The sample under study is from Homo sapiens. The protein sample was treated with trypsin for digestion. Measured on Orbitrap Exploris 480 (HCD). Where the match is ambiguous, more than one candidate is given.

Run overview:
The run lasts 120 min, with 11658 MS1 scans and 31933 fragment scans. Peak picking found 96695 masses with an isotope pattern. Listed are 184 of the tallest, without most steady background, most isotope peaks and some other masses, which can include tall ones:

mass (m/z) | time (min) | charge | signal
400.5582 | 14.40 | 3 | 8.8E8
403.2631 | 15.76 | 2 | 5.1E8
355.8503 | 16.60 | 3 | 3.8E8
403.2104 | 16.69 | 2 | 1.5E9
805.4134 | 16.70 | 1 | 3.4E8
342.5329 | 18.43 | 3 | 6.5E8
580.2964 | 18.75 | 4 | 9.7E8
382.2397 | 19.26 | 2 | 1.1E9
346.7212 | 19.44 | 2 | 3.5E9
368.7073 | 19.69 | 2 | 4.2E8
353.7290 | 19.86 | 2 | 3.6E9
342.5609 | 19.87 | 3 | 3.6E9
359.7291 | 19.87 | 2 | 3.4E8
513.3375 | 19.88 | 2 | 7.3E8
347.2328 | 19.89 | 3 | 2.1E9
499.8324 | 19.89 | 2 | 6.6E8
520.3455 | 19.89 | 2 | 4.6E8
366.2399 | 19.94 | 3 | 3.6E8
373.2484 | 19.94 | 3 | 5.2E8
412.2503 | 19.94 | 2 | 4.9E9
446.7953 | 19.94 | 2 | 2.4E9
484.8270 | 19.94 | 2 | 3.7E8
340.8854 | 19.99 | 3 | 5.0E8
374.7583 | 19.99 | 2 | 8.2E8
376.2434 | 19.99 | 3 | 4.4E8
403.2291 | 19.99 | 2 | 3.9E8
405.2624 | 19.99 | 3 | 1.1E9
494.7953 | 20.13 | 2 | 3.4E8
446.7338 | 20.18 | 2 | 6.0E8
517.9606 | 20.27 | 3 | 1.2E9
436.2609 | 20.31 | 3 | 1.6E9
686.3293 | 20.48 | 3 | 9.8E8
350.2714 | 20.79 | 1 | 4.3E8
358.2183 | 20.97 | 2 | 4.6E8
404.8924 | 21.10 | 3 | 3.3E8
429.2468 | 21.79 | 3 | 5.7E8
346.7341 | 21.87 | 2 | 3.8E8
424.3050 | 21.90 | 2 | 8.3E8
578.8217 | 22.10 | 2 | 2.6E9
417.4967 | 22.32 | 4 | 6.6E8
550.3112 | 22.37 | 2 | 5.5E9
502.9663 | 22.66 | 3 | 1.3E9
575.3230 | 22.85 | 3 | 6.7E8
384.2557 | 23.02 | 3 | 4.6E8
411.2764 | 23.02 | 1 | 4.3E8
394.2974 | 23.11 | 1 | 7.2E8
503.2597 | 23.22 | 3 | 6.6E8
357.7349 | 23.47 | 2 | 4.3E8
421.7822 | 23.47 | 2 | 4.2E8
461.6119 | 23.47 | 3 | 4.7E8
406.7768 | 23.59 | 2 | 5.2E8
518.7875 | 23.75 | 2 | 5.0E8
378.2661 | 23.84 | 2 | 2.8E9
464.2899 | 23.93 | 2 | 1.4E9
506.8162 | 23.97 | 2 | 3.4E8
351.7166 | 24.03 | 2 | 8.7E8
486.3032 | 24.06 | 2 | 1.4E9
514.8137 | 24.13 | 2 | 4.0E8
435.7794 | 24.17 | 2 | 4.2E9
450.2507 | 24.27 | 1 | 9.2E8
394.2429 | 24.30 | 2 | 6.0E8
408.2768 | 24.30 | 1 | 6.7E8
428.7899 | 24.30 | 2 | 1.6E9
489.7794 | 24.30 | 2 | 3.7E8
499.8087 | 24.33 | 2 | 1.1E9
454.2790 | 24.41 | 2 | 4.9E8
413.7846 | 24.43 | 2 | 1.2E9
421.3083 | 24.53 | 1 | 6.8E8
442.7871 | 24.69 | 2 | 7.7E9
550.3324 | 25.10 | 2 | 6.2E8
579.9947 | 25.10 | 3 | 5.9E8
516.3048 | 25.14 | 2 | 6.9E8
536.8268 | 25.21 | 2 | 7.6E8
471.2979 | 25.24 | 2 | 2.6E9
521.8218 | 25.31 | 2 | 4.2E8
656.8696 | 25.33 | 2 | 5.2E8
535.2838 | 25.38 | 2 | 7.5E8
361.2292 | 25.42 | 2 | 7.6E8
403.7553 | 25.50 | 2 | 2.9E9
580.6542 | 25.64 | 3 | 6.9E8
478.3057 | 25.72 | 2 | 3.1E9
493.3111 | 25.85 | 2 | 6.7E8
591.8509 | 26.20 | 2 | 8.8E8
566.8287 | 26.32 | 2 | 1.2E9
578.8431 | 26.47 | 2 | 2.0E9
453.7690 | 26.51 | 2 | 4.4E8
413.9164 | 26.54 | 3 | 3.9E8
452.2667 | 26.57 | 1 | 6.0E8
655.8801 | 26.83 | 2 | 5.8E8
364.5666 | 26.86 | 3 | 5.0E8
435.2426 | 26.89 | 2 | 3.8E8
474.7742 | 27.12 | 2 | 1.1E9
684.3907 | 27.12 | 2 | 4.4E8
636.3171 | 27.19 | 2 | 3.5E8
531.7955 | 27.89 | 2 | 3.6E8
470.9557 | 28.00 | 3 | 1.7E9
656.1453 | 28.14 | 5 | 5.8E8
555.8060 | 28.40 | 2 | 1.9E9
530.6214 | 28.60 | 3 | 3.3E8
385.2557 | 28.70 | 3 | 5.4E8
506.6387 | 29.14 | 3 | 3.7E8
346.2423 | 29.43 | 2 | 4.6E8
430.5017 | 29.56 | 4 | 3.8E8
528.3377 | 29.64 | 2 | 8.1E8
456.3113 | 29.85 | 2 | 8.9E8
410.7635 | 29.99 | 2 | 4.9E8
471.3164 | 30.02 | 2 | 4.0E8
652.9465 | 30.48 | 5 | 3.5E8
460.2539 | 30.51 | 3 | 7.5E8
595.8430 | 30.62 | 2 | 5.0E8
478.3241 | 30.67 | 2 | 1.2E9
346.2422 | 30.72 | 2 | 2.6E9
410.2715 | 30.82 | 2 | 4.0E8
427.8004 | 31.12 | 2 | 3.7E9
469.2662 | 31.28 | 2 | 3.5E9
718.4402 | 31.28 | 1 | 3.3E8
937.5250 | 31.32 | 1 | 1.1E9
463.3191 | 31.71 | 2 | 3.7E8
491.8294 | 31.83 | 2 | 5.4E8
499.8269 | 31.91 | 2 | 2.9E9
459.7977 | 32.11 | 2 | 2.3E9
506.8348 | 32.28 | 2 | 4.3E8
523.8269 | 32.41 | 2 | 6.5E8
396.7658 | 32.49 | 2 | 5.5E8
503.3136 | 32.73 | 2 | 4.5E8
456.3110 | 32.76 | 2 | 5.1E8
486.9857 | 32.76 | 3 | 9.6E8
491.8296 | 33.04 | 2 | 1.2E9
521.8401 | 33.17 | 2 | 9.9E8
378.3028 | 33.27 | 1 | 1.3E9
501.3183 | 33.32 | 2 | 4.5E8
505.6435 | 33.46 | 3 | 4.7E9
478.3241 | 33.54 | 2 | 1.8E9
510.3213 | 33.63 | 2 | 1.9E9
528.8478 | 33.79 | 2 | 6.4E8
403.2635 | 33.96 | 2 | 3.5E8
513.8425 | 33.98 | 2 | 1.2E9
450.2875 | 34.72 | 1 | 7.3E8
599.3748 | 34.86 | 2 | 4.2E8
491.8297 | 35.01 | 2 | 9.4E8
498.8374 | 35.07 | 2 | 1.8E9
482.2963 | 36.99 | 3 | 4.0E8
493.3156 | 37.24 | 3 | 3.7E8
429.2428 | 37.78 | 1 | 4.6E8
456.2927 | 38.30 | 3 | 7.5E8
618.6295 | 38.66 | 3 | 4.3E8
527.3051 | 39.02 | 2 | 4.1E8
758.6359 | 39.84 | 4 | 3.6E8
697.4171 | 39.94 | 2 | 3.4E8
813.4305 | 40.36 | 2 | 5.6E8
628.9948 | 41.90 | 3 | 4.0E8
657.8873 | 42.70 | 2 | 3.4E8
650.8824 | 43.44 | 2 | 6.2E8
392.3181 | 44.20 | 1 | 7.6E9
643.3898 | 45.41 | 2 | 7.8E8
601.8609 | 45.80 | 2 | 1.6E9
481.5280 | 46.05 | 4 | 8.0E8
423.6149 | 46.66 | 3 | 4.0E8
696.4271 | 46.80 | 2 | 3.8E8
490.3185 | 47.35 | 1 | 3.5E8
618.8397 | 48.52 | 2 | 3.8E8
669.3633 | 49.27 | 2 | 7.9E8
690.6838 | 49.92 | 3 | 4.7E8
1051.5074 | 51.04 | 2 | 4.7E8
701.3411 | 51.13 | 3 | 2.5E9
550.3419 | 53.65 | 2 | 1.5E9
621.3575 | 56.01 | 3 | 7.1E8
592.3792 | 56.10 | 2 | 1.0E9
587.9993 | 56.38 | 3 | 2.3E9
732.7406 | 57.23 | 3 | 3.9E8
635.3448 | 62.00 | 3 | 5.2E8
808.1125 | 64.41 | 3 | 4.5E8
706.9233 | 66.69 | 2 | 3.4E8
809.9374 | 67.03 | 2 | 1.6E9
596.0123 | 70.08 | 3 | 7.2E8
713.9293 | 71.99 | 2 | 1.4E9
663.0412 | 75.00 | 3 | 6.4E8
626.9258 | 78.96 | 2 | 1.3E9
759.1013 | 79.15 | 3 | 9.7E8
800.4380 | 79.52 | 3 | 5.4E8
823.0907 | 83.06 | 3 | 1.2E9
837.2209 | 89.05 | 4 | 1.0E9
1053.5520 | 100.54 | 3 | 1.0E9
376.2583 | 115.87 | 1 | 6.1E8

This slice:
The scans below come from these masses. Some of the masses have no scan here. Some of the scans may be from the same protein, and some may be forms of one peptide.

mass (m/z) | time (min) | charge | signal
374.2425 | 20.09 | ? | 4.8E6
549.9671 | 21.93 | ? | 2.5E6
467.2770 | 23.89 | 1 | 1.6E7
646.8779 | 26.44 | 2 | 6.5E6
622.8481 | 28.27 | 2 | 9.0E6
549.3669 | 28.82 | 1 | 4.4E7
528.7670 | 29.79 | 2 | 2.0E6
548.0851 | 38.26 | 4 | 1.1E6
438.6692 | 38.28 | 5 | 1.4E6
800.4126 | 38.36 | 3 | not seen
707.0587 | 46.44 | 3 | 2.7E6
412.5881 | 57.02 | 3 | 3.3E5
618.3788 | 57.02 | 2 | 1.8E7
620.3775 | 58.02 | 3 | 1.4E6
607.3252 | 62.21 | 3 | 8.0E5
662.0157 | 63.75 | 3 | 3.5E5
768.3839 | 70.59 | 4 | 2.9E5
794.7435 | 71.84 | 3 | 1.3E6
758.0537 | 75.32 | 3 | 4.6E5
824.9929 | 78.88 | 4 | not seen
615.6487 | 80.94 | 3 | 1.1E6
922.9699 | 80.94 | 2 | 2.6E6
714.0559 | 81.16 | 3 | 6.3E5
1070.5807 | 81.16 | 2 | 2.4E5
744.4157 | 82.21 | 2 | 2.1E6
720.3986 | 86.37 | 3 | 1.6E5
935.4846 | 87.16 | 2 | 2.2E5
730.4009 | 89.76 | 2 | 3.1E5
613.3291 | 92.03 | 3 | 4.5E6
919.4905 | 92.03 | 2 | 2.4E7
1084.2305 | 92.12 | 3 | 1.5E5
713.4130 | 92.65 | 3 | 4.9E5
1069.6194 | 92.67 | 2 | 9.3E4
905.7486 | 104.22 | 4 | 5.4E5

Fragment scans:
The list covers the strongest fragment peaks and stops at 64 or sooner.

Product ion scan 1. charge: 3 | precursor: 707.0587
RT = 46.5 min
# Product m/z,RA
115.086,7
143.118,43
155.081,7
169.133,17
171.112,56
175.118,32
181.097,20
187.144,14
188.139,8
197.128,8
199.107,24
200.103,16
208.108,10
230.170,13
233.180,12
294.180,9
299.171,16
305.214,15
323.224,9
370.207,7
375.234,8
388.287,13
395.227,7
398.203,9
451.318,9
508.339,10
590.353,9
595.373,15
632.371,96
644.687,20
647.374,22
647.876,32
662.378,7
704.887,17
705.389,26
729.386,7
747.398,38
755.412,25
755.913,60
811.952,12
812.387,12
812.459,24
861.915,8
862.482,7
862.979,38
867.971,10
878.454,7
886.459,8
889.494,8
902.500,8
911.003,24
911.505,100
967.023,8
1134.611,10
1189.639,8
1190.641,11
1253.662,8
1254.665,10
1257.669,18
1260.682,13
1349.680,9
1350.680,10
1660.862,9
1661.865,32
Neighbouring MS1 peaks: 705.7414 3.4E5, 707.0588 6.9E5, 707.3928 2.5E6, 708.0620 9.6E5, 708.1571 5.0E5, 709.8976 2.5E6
Proposed peptide: VAQPTITDNK[+304.2071]DGTVTVR (99%)
Annotation: a2 = 143.118, b2 = 171.112, y1 = 175.118, b3 = 299.171, tag ion = 305.214, y3 = 375.234, internal AQPT = 398.203, y8^2+ = 590.353, y6 = 632.371, y9^2+ = 647.374, y9^2+ iso1 = 647.876, internal DNK[+304.2071] = 662.378, y10^2+ = 704.887, y10^2+ iso1 = 705.389, y7-18 = 729.386, y7 = 747.398, y11^2+ = 755.412, y12^2+ = 811.952, y13^2+ = 862.482, y14^2+ = 911.003

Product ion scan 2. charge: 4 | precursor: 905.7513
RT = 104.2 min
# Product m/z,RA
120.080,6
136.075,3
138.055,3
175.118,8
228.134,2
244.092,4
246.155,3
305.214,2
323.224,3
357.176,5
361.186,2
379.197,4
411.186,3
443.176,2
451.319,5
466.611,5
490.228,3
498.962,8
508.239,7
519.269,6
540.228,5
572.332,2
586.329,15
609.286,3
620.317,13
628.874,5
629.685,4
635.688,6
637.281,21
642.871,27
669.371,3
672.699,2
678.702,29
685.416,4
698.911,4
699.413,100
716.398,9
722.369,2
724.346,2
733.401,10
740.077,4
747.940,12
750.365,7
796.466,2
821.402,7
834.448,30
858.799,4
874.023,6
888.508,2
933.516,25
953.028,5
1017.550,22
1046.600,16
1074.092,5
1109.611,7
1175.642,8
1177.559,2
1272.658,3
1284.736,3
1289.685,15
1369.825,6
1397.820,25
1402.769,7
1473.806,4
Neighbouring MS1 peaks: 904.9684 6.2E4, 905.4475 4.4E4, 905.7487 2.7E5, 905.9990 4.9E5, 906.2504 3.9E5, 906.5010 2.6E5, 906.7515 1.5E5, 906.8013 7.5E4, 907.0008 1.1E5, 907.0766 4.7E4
Proposed peptide: [+304.2071]-TFRPEVHLLPPPSEELALNELVTLTC[+57.0215]LAR (99%)
Annotation: immonium F = 120.080, y1 = 175.118, internal LN = 228.134, internal NE = 244.092, y2 = 246.155, tag ion = 305.214, internal LNE = 357.176, internal PPPS = 379.197, internal PPSE = 411.186, internal PSEE = 443.176, b9^3+ = 466.611, b10^3+ = 498.962, internal PPPSE = 508.239, y4 = 519.269, internal PPSEE = 540.228, b7^2+ = 586.329, y5 = 620.317, b14^3+ = 635.688, internal PPPSEE = 637.281, b8^2+ = 642.871, b15^3+ = 678.702, b9^2+ = 699.413, b16^3+ = 716.398, y6 = 733.401, b17^3+ = 740.077, b10^2+ = 747.940, b11^2+ = 796.466, y7 = 834.448, b20^3+ = 858.799, b13^2+ = 888.508, y8 = 933.516, b14^2+ = 953.028, b15^2+ = 1017.550, y9 = 1046.600, b16^2+ = 1074.092, b17^2+ = 1109.611, y10 = 1175.642, y11-17 = 1272.658, b8 = 1284.736, y11 = 1289.685, a9 = 1369.825, b9 = 1397.820, y12 = 1402.769, y13 = 1473.806

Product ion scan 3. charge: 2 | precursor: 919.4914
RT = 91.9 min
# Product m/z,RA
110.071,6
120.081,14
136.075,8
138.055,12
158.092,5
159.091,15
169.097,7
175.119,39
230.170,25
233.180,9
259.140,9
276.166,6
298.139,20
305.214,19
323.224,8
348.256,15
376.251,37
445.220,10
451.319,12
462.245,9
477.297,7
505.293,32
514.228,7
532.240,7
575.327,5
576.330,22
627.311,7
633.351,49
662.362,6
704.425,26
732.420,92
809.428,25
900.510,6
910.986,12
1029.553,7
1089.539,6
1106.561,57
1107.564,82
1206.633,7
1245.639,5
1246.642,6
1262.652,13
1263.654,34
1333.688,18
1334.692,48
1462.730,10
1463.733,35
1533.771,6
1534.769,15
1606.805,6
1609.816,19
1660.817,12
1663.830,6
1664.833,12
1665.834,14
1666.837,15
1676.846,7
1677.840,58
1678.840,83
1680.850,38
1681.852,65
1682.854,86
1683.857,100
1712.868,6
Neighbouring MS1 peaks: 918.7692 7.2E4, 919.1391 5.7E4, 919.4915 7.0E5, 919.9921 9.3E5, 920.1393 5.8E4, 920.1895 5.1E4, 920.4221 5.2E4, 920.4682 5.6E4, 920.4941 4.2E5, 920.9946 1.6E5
Proposed peptide: [+304.2071]-AEAGVPAEFSIWTR (99%)
Annotation: immonium F = 120.081, y1-17 = 158.092, immonium W = 159.091, y1 = 175.119, y2-17 = 259.140, y2 = 276.166, internal PAE = 298.139, tag ion = 305.214, a1 = 348.256, b1 = 376.251, y3-17 = 445.220, y3 = 462.245, a2 = 477.297, b2 = 505.293, internal PAEFS = 532.240, y4 = 575.327, b3 = 576.330, b4 = 633.351, y5 = 662.362, a5 = 704.425, b5 = 732.420, y6 = 809.428, b7 = 900.510, p-17^2+ = 910.986, b8 = 1029.553, y9-17 = 1089.539, y9 = 1106.561, b10-18 = 1245.639, b10-18 iso1 = 1246.642, y11 = 1262.652, b10 = 1263.654, y12 = 1333.688, y13 = 1462.730

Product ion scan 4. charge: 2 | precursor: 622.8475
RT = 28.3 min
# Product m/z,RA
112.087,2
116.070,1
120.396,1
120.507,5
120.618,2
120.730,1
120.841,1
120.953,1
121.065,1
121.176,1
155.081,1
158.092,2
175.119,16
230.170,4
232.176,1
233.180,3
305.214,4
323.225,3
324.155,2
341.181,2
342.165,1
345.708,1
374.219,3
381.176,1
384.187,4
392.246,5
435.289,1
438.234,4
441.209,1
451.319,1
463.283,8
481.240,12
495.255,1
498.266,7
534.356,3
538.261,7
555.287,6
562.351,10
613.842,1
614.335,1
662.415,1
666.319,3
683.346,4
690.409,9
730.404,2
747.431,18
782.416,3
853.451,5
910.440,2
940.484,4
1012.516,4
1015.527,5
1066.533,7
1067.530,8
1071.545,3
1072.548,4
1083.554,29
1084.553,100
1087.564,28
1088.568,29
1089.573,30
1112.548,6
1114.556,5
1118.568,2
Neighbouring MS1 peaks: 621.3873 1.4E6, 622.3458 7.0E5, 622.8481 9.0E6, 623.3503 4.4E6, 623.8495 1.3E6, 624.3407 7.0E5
Proposed peptide: [+304.2071]-SAVQGPPER (99%)
Annotation: immonium R-17 = 112.087, y1-17 = 158.092, y1 = 175.119, tag ion = 305.214, internal PPE = 324.155, internal GPPE = 381.176, y3-17 = 384.187, b1 = 392.246, a2 = 435.289, b2 = 463.283, y4-17 = 481.240, y4 = 498.266, a3 = 534.356, y5-17 = 538.261, y5 = 555.287, b3 = 562.351, p-18^2+ = 613.842, p-17^2+ = 614.335, a4 = 662.415, y6-17 = 666.319, y6 = 683.346, b4 = 690.409, b5-17 = 730.404, b5 = 747.431, y7 = 782.416, y8 = 853.451

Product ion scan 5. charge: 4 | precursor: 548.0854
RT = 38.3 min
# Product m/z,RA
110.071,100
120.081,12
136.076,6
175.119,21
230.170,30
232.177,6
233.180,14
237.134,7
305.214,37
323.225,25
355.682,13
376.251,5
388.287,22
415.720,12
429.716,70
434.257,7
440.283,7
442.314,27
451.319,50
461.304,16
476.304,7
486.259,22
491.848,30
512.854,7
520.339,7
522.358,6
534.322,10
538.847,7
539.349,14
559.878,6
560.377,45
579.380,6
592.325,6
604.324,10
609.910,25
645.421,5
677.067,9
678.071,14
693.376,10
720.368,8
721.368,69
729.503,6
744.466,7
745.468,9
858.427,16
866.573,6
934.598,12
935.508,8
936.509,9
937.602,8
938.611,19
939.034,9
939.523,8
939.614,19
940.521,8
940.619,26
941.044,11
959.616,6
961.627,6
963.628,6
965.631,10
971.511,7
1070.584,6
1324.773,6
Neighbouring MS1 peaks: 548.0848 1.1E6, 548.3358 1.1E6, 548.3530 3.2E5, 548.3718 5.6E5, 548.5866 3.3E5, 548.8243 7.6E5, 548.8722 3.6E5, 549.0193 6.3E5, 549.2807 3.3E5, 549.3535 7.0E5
Proposed peptide: [+304.2071]-ETGEHLVHVK[+304.2071]K[+304.2071] (99%)
Annotation: immonium H = 110.071, internal VH = 237.134, tag ion = 305.214, b5^2+ = 429.716, b1 = 434.257, y2^2+ = 442.314, y1 = 451.319, b6^2+ = 486.259, y3^2+ = 491.848, y4^2+ = 560.377, b3 = 592.325, b8^2+ = 604.324, y5^2+ = 609.910, a4 = 693.376, b4 = 721.368, b5 = 858.427, b6 = 971.511, b7 = 1070.584

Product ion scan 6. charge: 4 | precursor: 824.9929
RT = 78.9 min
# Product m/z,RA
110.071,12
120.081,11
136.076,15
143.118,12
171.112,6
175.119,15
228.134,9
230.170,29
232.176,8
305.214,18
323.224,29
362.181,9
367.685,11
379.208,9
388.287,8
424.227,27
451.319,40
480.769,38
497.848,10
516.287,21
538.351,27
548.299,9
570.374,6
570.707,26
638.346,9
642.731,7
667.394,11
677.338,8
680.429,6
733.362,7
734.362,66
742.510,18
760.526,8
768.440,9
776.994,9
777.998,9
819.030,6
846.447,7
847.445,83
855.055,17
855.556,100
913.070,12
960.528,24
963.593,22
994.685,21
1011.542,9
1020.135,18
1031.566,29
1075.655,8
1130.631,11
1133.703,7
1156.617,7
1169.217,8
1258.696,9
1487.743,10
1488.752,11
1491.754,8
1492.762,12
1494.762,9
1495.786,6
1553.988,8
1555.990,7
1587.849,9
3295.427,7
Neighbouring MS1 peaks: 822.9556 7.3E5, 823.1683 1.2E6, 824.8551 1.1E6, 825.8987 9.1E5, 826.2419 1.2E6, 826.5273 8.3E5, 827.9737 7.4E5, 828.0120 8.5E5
Proposed peptide: no confident match

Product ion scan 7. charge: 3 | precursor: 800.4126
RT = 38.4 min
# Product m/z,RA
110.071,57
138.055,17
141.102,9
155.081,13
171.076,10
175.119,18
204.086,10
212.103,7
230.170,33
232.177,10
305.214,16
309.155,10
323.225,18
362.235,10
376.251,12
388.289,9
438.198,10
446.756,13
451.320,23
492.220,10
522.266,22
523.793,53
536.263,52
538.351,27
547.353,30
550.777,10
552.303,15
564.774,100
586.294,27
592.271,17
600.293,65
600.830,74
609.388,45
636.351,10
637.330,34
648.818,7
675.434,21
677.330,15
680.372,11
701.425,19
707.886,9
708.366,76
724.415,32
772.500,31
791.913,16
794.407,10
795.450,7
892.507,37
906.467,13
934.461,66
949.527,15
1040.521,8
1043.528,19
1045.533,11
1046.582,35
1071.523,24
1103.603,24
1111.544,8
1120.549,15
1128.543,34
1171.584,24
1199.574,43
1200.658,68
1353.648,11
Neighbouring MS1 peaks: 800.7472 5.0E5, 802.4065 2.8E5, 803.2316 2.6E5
Proposed peptide: [+304.2071]-ATC[+57.0215]APQ[+0.9840]HGAPGPGPADASK[+304.2071] (98%)
Annotation: immonium H = 110.071, internal PG = 155.081, internal GPG = 212.103, tag ion = 305.214, internal PGPG = 309.155, b1 = 376.251, internal PGPAD = 438.198, y6^2+ = 446.756, y1 = 451.320, internal PQ[+0.9840]HGA = 492.220, y8^2+ = 523.793, b7^2+ = 536.263, y2 = 538.351, y9^2+ = 552.303, b8^2+ = 564.774, b9^2+ = 600.293, y10^2+ = 600.830, y3 = 609.388, y11^2+ = 636.351, b3 = 637.330, b10^2+ = 648.818, b11^2+ = 677.330, a4 = 680.372, b4 = 708.366, y4 = 724.415, p-18^3+ = 794.407, y5 = 795.450, y6 = 892.507, a6 = 906.467, b6 = 934.461, y7 = 949.527, a7 = 1043.528, y8 = 1046.582, b7 = 1071.523, y9 = 1103.603, b8 = 1128.543, a9 = 1171.584, b9 = 1199.574, y10 = 1200.658, b11 = 1353.648

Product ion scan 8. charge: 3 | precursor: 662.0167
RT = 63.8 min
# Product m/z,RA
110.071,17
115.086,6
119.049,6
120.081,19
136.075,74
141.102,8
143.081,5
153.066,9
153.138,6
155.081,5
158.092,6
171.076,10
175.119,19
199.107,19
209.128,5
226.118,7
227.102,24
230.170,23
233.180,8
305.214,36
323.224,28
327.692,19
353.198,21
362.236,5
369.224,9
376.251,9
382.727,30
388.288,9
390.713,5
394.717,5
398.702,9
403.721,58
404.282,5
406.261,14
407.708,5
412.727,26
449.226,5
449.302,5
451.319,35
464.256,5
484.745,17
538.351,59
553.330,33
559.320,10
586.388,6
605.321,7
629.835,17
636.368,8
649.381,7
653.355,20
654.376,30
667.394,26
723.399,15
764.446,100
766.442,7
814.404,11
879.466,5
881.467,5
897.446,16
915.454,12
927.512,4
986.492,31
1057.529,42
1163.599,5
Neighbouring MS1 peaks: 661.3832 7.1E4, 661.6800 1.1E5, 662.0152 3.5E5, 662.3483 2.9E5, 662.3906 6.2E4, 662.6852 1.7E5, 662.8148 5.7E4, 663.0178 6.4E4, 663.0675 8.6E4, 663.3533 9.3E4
Proposed peptide: [+304.2071]-TFTC[+57.0215]TAAYPESK[+304.2071] (99%)
Annotation: internal AA-28 = 115.086, immonium F = 120.081, immonium Y = 136.075, internal AA = 143.081, internal PE-28 = 199.107, internal PE = 227.102, tag ion = 305.214, y4^2+ = 382.727, b1 = 406.261, y1 = 451.319, y5^2+ = 464.256, y2 = 538.351, b2 = 553.330, b3-18 = 636.368, y3-18 = 649.381, b3 = 654.376, y3 = 667.394, y4 = 764.446, b4 = 814.404, b5-18 = 897.446, b5 = 915.454, y5 = 927.512, b6 = 986.492, b7 = 1057.529

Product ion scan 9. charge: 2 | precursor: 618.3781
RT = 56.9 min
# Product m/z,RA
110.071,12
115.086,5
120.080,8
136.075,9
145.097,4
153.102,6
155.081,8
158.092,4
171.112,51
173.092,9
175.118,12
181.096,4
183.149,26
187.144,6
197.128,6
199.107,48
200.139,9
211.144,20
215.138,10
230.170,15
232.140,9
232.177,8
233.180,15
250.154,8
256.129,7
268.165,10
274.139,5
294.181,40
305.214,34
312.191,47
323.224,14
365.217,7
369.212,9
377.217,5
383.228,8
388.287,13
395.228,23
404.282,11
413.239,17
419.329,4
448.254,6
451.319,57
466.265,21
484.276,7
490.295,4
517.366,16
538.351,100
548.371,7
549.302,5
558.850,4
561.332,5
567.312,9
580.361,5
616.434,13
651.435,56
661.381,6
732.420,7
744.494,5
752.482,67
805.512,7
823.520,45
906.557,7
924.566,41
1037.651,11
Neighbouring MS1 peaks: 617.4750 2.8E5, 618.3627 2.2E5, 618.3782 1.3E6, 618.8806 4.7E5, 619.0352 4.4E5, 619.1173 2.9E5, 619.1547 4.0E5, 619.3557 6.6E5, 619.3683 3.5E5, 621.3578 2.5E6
Proposed peptide: TPLTATLSK[+304.2071] (98%)
Annotation: internal TA-28 = 145.097, internal TA-18 = 155.081, a2 = 171.112, internal TA = 173.092, b2-18 = 181.096, internal PL-28 = 183.149, internal LT-28 = 187.144, internal LT-18 = 197.128, b2 = 199.107, internal PL = 211.144, internal LT = 215.138, internal TAT-18 = 256.129, internal TAT = 274.139, b3-18 = 294.181, tag ion = 305.214, b3 = 312.191, internal PLTA = 383.228, b4-18 = 395.228, b4 = 413.239, y1 = 451.319, b5-18 = 466.265, b5 = 484.276, y2 = 538.351, y8-18^2+ = 558.850, b6-18 = 567.312, y3 = 651.435, y4 = 752.482, y5-18 = 805.512, y5 = 823.520, y6-18 = 906.557, y6 = 924.566, y7 = 1037.651

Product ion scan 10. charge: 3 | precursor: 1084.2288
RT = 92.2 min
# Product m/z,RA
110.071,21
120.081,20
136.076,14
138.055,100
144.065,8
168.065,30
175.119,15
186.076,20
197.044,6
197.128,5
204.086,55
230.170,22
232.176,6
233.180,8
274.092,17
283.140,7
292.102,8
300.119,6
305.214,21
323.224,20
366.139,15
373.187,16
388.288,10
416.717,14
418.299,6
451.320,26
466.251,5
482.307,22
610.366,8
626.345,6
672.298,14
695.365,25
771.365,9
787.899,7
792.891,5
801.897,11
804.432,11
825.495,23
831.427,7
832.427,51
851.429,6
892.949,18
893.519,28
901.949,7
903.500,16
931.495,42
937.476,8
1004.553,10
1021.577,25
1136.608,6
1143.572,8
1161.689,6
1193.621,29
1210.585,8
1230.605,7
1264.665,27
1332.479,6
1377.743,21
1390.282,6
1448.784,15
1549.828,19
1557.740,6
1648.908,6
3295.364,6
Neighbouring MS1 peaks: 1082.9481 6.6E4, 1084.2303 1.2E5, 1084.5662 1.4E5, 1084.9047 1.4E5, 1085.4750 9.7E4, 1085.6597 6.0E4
Proposed peptide: [+304.2071]-FGGEHVPN[+0.9840]SPFQVTALAGDQPSVQPPLR (98%)
Annotation: immonium H = 110.071, immonium F = 120.081, y1 = 175.119, internal VP = 197.128, internal PN[+0.9840]S = 300.119, tag ion = 305.214, internal PFQ = 373.187, b5^2+ = 416.717, b6^2+ = 466.251, y4 = 482.307, y5 = 610.366, internal PN[+0.9840]SPFQ = 672.298, b4 = 695.365, b12-18^2+ = 792.891, b12^2+ = 801.897, a5 = 804.432, b5 = 832.427, b13^2+ = 851.429, b14-18^2+ = 892.949, y8 = 893.519, b14^2+ = 901.949, a6 = 903.500, b6 = 931.495, b15^2+ = 937.476, y9-17 = 1004.553, y9 = 1021.577, y10 = 1136.608, b8 = 1143.572, y11 = 1193.621, b9 = 1230.605, y12 = 1264.665, y13 = 1377.743, y14 = 1448.784, y15 = 1549.828, y16 = 1648.908

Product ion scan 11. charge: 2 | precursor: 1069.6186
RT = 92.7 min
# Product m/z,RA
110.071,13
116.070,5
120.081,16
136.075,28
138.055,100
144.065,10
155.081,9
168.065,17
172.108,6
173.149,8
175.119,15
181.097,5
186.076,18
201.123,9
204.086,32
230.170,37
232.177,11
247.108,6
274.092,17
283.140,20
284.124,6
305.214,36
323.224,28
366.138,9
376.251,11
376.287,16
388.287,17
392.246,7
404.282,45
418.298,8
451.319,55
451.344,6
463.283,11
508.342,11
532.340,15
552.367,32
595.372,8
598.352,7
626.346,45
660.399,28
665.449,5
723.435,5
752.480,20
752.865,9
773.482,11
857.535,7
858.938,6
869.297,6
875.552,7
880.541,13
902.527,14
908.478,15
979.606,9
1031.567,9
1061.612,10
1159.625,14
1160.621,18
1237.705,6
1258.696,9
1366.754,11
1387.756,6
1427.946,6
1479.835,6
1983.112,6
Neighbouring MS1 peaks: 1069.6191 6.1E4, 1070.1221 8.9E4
Proposed peptide: [+304.2071]-VQQLEEQVQSLTK[+304.2071] (99%)
Annotation: tag ion = 305.214, a1 = 376.287, b1 = 404.282, y1 = 451.319, b2 = 532.340, y2 = 552.367, b3 = 660.399, y3 = 665.449, y4 = 752.480, b4 = 773.482, y5 = 880.541, b5 = 902.527, y6 = 979.606, b6 = 1031.567, b7 = 1159.625, b7 iso1 = 1160.621, b8 = 1258.696

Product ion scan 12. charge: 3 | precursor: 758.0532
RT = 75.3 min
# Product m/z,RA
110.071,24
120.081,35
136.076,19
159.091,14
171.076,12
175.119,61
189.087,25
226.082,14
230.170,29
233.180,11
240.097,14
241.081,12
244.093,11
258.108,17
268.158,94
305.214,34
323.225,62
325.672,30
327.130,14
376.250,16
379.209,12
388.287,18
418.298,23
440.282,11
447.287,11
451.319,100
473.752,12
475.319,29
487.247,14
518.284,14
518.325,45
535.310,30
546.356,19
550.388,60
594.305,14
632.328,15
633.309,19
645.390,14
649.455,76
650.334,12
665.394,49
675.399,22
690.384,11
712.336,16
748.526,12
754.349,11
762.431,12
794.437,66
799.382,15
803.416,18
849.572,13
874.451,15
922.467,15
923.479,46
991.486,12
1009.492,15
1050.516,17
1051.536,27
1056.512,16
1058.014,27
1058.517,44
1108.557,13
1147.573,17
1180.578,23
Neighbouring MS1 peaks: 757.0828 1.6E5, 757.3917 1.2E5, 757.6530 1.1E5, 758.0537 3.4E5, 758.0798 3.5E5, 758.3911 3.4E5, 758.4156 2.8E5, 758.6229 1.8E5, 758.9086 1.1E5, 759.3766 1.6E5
Proposed peptide: [+304.2071]-LQESC[+57.0215]SVC[+57.0215]LAGLDGFRR (99%)
Annotation: immonium F = 120.081, y1 = 175.119, y4^2+ = 268.158, tag ion = 305.214, y5^2+ = 325.672, b1 = 418.298, y4-17 = 518.284, y4 = 535.310, b2 = 546.356, y11^2+ = 632.328, y5-17 = 633.309, y5 = 650.334, b3 = 675.399, b4 = 762.431, y14^2+ = 799.382, y7-17 = 803.416, y8-17 = 874.451, b5 = 922.467, b6-18 = 991.486, b6 = 1009.492, b7 = 1108.557, y10-17 = 1147.573
Likely interfering peptide: [+304.2071]-AAAFEEQENETVVVK[+304.2071] (3+, m/z 758.08): b2 = 447.287, y1 = 451.319, b3 = 518.325, y2 = 550.388, y3 = 649.455, b4 = 665.394, y4 = 748.526, b5 = 794.437, y5 = 849.572, b6 = 923.479, b7 = 1051.536, b8 = 1180.578

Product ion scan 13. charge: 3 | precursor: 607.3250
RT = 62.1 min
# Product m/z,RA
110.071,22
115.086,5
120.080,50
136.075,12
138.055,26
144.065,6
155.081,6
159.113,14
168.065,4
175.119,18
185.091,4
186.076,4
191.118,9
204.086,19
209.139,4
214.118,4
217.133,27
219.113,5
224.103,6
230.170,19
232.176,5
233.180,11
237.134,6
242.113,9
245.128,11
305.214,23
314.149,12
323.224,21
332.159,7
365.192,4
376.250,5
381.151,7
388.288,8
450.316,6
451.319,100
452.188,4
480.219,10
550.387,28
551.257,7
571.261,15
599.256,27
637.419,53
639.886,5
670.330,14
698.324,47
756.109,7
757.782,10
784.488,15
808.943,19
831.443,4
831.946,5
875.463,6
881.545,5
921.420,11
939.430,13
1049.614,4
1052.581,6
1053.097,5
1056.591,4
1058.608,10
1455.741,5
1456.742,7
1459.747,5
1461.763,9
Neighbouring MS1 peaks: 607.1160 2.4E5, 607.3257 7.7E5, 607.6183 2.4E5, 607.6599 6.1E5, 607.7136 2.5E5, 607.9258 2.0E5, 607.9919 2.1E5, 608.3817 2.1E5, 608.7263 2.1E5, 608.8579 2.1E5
Proposed peptide: FADQHVPGSPFSVK[+304.2071] (99%)
Annotation: immonium H = 110.071, immonium F = 120.080, internal PG = 155.081, internal SP = 185.091, a2 = 191.118, internal HV-28 = 209.139, internal PF-28 = 217.133, b2 = 219.113, internal PGS-18 = 224.103, internal HV = 237.134, internal PGS = 242.113, internal PF = 245.128, tag ion = 305.214, internal SPF-18 = 314.149, internal SPF = 332.159, internal QHV = 365.192, internal DQH = 381.151, y1 = 451.319, internal ADQH = 452.188, internal DQHV = 480.219, y2 = 550.387, a5 = 571.261, b5 = 599.256, y3 = 637.419, a6 = 670.330, b6 = 698.324, y4 = 784.488, y5 = 881.545, b9-18 = 921.420, b9 = 939.430

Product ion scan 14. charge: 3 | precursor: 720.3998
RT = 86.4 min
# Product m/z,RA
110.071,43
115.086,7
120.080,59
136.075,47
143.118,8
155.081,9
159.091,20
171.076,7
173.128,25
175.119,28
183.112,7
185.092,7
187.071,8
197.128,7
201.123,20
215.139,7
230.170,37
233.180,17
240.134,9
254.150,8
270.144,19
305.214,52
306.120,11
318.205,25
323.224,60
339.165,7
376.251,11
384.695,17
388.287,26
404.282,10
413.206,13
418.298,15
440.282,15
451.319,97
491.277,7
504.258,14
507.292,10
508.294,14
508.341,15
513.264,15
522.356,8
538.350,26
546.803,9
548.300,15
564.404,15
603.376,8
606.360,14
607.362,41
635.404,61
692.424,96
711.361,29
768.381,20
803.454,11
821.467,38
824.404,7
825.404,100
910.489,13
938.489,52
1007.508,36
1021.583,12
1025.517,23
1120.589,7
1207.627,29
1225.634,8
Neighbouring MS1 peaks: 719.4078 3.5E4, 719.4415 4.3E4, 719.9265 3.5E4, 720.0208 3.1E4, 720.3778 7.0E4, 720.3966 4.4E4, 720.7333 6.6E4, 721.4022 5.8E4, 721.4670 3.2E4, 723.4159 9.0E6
Proposed peptide: [+304.2071]-DAGYGGLSLSIEGPSK[+304.2071] (99%)
Annotation: immonium Y = 136.075, internal GP = 155.081, internal LS-28 = 173.128, internal LS-18 = 183.112, internal PS = 185.092, internal EG = 187.071, internal LS = 201.123, tag ion = 305.214, y3^2+ = 318.205, y1 = 451.319, b2 = 491.277, y2 = 538.350, b3 = 548.300, y3 = 635.404, y4 = 692.424, b4 = 711.361, b5 = 768.381, y5-18 = 803.454, y5 = 821.467, b6 = 825.404, a7 = 910.489, b7 = 938.489, b8-18 = 1007.508, y7 = 1021.583, b8 = 1025.517, b9-18 = 1120.589, b10-18 = 1207.627, b10 = 1225.634

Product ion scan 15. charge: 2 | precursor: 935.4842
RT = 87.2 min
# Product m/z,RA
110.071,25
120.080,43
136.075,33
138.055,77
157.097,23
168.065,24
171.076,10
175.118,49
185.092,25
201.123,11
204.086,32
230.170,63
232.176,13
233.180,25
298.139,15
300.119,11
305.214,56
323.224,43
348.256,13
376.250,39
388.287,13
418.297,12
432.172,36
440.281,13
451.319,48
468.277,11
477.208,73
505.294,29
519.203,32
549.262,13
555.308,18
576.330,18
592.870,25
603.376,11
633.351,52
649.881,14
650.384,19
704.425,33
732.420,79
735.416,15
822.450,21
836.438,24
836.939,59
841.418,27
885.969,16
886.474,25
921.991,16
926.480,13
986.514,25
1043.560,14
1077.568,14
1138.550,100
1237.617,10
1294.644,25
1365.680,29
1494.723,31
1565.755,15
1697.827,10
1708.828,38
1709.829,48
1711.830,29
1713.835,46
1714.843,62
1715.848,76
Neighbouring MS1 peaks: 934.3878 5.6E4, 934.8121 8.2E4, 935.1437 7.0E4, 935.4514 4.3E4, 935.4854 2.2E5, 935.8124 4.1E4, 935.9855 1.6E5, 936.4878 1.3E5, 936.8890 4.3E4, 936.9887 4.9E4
Relative to scan 3, the neutral mass is about 31.99 Da heavier. Recurring here: scan 3's b1, b2, b3, b4, b5 and y1. Moved by the same mass: scan 3's y6 to 841.418, y9 to 1138.550, y11 to 1294.644, y12 to 1365.680, y13 to 1494.723.
Proposed peptide: [+304.2071]-AEAGVPAEFSIW[+31.9898]TR (85%)
Annotation: immonium F = 120.080, y1 = 175.118, internal PAE = 298.139, tag ion = 305.214, a1 = 348.256, b1 = 376.250, y3-17 = 477.208, b2 = 505.294, b3 = 576.330, b4 = 633.351, a5 = 704.425, b5 = 732.420, y6 = 841.418, p-18^2+ = 926.480, y9 = 1138.550, y10 = 1237.617, y11 = 1294.644, y12 = 1365.680, y13 = 1494.723

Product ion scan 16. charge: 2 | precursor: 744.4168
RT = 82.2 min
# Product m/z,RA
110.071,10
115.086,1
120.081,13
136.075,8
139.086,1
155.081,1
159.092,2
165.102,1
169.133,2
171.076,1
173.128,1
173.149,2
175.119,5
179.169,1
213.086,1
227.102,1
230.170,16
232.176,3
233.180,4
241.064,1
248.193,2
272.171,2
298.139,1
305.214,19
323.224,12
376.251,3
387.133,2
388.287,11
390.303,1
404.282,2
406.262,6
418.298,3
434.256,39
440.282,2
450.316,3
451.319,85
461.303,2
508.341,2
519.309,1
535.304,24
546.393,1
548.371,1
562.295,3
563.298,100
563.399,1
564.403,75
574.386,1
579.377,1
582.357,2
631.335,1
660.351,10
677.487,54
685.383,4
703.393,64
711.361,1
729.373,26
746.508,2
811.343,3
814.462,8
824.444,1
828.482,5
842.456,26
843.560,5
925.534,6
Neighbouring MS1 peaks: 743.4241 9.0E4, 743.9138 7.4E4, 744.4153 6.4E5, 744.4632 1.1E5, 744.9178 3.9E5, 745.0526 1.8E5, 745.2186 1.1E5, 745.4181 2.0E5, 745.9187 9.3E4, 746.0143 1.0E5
Proposed peptide: [+304.2071]-EEPC[+47.9847]LLK[+304.2071] (90%)
Annotation: internal EP = 227.102, tag ion = 305.214, a1 = 406.262, b1 = 434.256, y1 = 451.319, a2 = 535.304, y2-18 = 546.393, b2 = 563.298, y2 = 564.403, b3 = 660.351, y3 = 677.487, b4 = 811.343, y4 = 828.482, y5 = 925.534

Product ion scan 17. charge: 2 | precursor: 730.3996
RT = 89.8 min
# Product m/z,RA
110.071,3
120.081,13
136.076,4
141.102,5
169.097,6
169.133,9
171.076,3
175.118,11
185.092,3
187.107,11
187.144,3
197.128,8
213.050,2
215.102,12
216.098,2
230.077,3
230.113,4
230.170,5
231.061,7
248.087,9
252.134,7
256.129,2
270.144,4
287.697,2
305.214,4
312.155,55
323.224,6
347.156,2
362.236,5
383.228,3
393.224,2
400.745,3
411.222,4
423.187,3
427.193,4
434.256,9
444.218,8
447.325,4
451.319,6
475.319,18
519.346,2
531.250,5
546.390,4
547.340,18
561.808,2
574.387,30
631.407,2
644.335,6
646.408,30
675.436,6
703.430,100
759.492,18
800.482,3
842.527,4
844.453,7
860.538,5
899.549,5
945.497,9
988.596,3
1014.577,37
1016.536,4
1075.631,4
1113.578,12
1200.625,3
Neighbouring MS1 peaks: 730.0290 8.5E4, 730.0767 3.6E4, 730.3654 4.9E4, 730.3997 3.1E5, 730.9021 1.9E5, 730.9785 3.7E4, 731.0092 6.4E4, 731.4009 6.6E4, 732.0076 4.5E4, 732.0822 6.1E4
Proposed peptide: [+304.2071]-GLVEPVDVVDN (99%)
Annotation: y2-18 = 230.077, y2-17 = 231.061, y2 = 248.087, tag ion = 305.214, internal PVD = 312.155, y3 = 347.156, b1 = 362.236, internal PVDV = 411.222, a2 = 447.325, b2 = 475.319, a3 = 546.390, b3 = 574.387, a4 = 675.436, b4 = 703.430, b5 = 800.482, b6 = 899.549, b7 = 1014.577

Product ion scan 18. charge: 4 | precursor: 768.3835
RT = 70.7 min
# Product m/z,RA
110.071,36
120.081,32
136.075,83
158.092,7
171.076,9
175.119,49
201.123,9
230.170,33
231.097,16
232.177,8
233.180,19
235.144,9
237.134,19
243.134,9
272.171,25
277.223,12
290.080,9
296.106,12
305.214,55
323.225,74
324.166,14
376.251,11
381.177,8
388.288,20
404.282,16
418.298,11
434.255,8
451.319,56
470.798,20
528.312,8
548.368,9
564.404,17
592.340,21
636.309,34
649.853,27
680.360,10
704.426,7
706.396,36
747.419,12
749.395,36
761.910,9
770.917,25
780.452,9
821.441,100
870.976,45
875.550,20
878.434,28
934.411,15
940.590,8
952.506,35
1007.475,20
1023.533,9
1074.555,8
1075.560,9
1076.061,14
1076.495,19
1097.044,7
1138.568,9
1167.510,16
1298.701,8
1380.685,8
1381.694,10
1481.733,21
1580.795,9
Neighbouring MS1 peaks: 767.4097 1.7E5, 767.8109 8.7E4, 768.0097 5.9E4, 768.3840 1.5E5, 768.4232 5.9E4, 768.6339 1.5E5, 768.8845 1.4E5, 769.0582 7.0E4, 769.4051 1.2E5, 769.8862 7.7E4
Proposed peptide: VHSPSGALEEC[+57.0215]YVTEIDQDK[+304.2071]YAVR (99%)
Annotation: immonium H = 110.071, immonium Y = 136.075, y1-17 = 158.092, y1 = 175.119, internal VT = 201.123, internal TE = 231.097, b2 = 237.134, internal LE = 243.134, internal EC[+57.0215] = 290.080, tag ion = 305.214, b3 = 324.166, y5^2+ = 470.798, y6^2+ = 528.312, y7^2+ = 592.340, b7 = 636.309, y8^2+ = 649.853, y9^2+ = 706.396, b8 = 749.395, y10-18^2+ = 761.910, y10^2+ = 770.917, y11^2+ = 821.441, y12^2+ = 870.976, b9 = 878.434, y5 = 940.590, y13^2+ = 952.506, b10 = 1007.475, y15^2+ = 1097.044, b11 = 1167.510, y8 = 1298.701

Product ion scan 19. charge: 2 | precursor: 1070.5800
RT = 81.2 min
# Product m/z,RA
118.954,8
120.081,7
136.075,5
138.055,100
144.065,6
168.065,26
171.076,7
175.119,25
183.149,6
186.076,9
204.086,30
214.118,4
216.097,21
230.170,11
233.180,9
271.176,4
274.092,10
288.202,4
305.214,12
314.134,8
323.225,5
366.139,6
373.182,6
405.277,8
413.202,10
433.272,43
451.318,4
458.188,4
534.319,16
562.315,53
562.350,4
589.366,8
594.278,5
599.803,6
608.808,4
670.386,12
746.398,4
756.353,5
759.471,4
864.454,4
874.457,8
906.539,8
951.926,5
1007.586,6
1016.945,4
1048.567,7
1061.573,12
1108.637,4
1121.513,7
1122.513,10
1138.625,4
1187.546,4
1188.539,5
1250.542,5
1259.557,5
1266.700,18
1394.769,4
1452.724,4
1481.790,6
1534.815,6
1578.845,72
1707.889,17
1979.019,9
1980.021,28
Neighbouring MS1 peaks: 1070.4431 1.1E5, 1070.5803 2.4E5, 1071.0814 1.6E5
Proposed peptide: [+304.2071]-QEPSQGTTTFAVTSILR (99%)
Annotation: immonium F = 120.081, y1 = 175.119, internal SQ = 216.097, y2-17 = 271.176, y2 = 288.202, tag ion = 305.214, internal EPS = 314.134, a1 = 405.277, b1 = 433.272, a2 = 534.319, b2 = 562.315, y5 = 589.366, b4 = 746.398, y7 = 759.471, b5 = 874.457, y8 = 906.539, y9 = 1007.586, p-18^2+ = 1061.573, y10 = 1108.637, y12 = 1266.700, y13 = 1394.769, b11 = 1452.724, y14 = 1481.790, y15 = 1578.845, y16 = 1707.889

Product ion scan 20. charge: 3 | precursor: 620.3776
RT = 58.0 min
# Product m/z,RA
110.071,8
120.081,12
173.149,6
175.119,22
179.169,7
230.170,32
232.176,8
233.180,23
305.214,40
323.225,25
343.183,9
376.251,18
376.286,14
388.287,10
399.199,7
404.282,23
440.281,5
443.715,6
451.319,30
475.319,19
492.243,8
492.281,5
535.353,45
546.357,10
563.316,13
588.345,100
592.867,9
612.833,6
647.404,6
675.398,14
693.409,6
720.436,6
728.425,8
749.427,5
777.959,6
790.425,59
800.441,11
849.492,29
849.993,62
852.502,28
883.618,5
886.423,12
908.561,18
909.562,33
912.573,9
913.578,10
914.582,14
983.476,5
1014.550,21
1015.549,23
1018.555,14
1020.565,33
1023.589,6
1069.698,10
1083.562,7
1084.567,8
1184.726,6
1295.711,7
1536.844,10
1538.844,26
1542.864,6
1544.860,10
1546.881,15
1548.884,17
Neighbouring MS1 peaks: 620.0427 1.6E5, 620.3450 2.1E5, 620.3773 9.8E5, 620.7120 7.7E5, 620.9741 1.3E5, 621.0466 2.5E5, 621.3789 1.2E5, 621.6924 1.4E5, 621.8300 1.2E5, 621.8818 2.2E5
Proposed peptide: [+304.2071]-VAAEDWK[+304.2071]K[+304.2071] (99%)
Annotation: tag ion = 305.214, a1 = 376.286, b1 = 404.282, y1 = 451.319, b2 = 475.319, y3^2+ = 535.353, b3 = 546.357, y4^2+ = 592.867, a4 = 647.404, b4 = 675.398, y7^2+ = 728.425, b5 = 790.425, y2 = 883.618, y3 = 1069.698, y4 = 1184.726

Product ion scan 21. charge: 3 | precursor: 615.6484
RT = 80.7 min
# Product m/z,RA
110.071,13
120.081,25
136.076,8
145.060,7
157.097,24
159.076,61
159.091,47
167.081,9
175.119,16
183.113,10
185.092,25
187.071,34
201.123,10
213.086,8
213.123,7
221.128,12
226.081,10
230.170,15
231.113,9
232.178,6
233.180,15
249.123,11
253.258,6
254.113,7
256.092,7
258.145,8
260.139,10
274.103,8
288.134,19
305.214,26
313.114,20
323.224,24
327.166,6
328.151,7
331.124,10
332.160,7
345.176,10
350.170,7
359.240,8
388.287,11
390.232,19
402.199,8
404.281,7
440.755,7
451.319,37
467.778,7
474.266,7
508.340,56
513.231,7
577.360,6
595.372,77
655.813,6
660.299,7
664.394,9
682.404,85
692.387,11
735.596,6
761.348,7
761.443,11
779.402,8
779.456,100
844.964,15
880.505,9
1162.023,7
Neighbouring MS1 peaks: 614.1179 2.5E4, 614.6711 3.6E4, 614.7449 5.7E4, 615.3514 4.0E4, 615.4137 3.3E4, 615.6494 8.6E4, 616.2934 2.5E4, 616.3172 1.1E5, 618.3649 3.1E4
Proposed peptide: DASGVTFTWTPSSGK[+304.2071] (99%)
Annotation: immonium F = 120.081, internal SG = 145.060, internal GV = 157.097, a2 = 159.076, immonium W = 159.091, internal PS-18 = 167.081, internal VT-18 = 183.113, internal PS = 185.092, b2 = 187.071, internal VT = 201.123, internal TF-28 = 221.128, internal TF-18 = 231.113, internal TF = 249.123, b3-18 = 256.092, internal GVT = 258.145, internal TW-28 = 260.139, b3 = 274.103, internal TW = 288.134, tag ion = 305.214, b4-18 = 313.114, b4 = 331.124, internal TFT-18 = 332.160, internal SGVT = 345.176, internal TFT = 350.170, y5^2+ = 390.232, y6^2+ = 440.755, y1 = 451.319, y2 = 508.340, b6-18 = 513.231, y3-18 = 577.360, y3 = 595.372, b7-18 = 660.299, y4-18 = 664.394, y4 = 682.404, b8-18 = 761.348, y5-18 = 761.443, y5 = 779.456, y6 = 880.505

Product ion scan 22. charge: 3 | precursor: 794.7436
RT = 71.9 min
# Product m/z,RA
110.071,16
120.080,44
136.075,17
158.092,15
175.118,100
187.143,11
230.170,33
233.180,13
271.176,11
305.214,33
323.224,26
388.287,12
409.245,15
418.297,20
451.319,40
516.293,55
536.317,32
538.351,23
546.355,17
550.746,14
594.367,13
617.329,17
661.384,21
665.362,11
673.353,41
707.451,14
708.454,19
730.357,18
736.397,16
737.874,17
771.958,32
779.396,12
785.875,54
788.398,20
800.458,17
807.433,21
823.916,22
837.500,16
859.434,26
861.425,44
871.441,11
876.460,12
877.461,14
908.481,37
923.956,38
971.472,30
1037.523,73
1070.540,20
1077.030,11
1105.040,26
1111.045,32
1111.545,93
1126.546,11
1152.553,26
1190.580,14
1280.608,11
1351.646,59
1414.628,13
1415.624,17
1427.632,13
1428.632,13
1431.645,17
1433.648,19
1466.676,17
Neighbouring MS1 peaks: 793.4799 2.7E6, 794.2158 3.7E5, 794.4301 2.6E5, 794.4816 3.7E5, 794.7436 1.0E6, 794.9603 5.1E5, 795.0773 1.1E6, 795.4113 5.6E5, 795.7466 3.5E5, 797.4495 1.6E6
Proposed peptide: [+304.2071]-LQDRVDAQDETAAEFTLR (99%)
Annotation: immonium F = 120.080, y1-17 = 158.092, y1 = 175.118, y2-17 = 271.176, tag ion = 305.214, b4^2+ = 409.245, b1 = 418.297, b6^2+ = 516.293, y4 = 536.317, b2 = 546.355, b3 = 661.384, y5 = 665.362, b9^2+ = 673.353, y6 = 736.397, b10^2+ = 737.874, b11-18^2+ = 779.396, b11^2+ = 788.398, b4-17 = 800.458, y7 = 807.433, b12^2+ = 823.916, b13^2+ = 859.434, y15^2+ = 861.425, y8 = 908.481, b14^2+ = 923.956, y9 = 1037.523, y10 = 1152.553, y11 = 1280.608, y12 = 1351.646, y13 = 1466.676

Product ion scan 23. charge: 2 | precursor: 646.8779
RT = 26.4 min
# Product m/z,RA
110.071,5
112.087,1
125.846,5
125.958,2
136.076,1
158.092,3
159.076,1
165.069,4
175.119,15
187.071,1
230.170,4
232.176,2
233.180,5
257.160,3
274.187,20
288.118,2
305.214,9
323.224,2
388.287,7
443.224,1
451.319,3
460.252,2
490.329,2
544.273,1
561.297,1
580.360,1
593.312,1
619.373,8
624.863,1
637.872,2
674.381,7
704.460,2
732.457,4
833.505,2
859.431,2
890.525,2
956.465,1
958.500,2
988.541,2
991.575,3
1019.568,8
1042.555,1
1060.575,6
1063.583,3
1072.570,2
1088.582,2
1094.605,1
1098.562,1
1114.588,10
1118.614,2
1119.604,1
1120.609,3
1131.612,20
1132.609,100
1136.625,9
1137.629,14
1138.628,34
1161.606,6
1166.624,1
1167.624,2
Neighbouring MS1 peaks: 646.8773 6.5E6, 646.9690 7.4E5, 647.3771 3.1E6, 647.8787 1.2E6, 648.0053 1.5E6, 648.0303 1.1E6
Proposed peptide: [+304.2071]-KGEITGEVR (60%); else K[+304.2071]GEITGEVR (25%); else K[+304.2071]GELTGEVR (5%)
Annotation (top candidate): immonium R-17 = 112.087, y1-17 = 158.092, y1 = 175.119, y2-17 = 257.160, y2 = 274.187, internal TGE = 288.118, tag ion = 305.214, y4-17 = 443.224, y4 = 460.252, b2 = 490.329, y5-17 = 544.273, y5 = 561.297, b3 = 619.373, p-18^2+ = 637.872, y6 = 674.381, a4 = 704.460, b4 = 732.457, b5 = 833.505, b6 = 890.525, a7 = 991.575, b7 = 1019.568

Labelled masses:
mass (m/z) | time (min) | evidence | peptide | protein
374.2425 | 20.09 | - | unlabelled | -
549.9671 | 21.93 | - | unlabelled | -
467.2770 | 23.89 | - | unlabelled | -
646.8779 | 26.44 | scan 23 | [+304.2071]-KGEITGEVR (site uncertain) | FLNA (or a close relative)
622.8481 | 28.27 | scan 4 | [+304.2071]-SAVQGPPER | IGHA1 (or a close relative)
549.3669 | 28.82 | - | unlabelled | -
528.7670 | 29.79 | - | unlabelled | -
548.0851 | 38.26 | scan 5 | [+304.2071]-ETGEHLVHVK[+304.2071]K[+304.2071] | FLNA
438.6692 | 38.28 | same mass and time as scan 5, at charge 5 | [+304.2071]-ETGEHLVHVK[+304.2071]K[+304.2071] | FLNA
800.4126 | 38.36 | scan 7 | [+304.2071]-ATC[+57.0215]APQ[+0.9840]HGAPGPGPADASK[+304.2071] | FLNA
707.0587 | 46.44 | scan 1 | VAQPTITDNK[+304.2071]DGTVTVR | FLNA
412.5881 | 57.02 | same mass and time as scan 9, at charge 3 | TPLTATLSK[+304.2071] | IGHA1
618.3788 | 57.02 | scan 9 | TPLTATLSK[+304.2071] | IGHA1
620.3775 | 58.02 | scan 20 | [+304.2071]-VAAEDWK[+304.2071]K[+304.2071] | IGHA1 (or a close relative)
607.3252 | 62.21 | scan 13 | FADQHVPGSPFSVK[+304.2071] | FLNA
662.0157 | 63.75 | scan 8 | [+304.2071]-TFTC[+57.0215]TAAYPESK[+304.2071] | IGHA1
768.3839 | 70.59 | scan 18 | VHSPSGALEEC[+57.0215]YVTEIDQDK[+304.2071]YAVR | FLNA
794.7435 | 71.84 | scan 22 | [+304.2071]-LQDRVDAQDETAAEFTLR | EMILIN1
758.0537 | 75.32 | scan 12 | [+304.2071]-LQESC[+57.0215]SVC[+57.0215]LAGLDGFRR | EMILIN1
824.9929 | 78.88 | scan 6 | unlabelled | -
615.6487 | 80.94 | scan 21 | DASGVTFTWTPSSGK[+304.2071] | IGHA1
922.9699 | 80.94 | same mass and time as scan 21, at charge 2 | DASGVTFTWTPSSGK[+304.2071] | IGHA1
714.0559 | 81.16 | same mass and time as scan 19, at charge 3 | [+304.2071]-QEPSQGTTTFAVTSILR | IGHA1
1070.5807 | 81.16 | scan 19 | [+304.2071]-QEPSQGTTTFAVTSILR | IGHA1
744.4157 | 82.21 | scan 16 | [+304.2071]-EEPC[+47.9847]LLK[+304.2071] | FLNA (or a close relative)
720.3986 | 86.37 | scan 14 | [+304.2071]-DAGYGGLSLSIEGPSK[+304.2071] | FLNA
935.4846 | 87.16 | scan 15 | [+304.2071]-AEAGVPAEFSIW[+31.9898]TR | FLNA
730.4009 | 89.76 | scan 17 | [+304.2071]-GLVEPVDVVDN | FLNA
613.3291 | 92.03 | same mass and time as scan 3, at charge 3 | [+304.2071]-AEAGVPAEFSIWTR | FLNA
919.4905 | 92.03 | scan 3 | [+304.2071]-AEAGVPAEFSIWTR | FLNA
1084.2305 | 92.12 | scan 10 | [+304.2071]-FGGEHVPN[+0.9840]SPFQVTALAGDQPSVQPPLR | FLNA
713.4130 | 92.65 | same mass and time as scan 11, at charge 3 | [+304.2071]-VQQLEEQVQSLTK[+304.2071] | EMILIN1
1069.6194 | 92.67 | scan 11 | [+304.2071]-VQQLEEQVQSLTK[+304.2071] | EMILIN1
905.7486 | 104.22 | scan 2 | [+304.2071]-TFRPEVHLLPPPSEELALNELVTLTC[+57.0215]LAR | IGHA1 (or a close relative)

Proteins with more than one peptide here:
- Scans 1, 3, 5, 7, 10, 13, 14, 15, 16, 17, 18 and 23: 11 peptides of Filamin-A (FLNA, P21333). These scans cover residues 1492-1502, 1726-1753, 1801-1809, 1815-1831, 1994-2000, 2015-2025, 2074-2089, 2120-2133, 2251-2264, 2368-2391 and 2541-2559 of its 2647 residues. 2 of the peptides could also come from a close relative.
- Scans 2, 4, 8, 9, 19, 20 and 21: 7 peptides of Immunoglobulin heavy constant alpha 1 (IGHA1, P01876). These scans cover residues 154-177, 201-221, 225-253 and 283-307 of its 398 residues. 3 of the peptides could also come from a close relative.
- Scans 11, 12 and 22: 3 peptides of EMILIN-1 (EMILIN1, Q9Y6C2). These scans cover residues 178-190, 298-314 and 542-559 of its 1016 residues.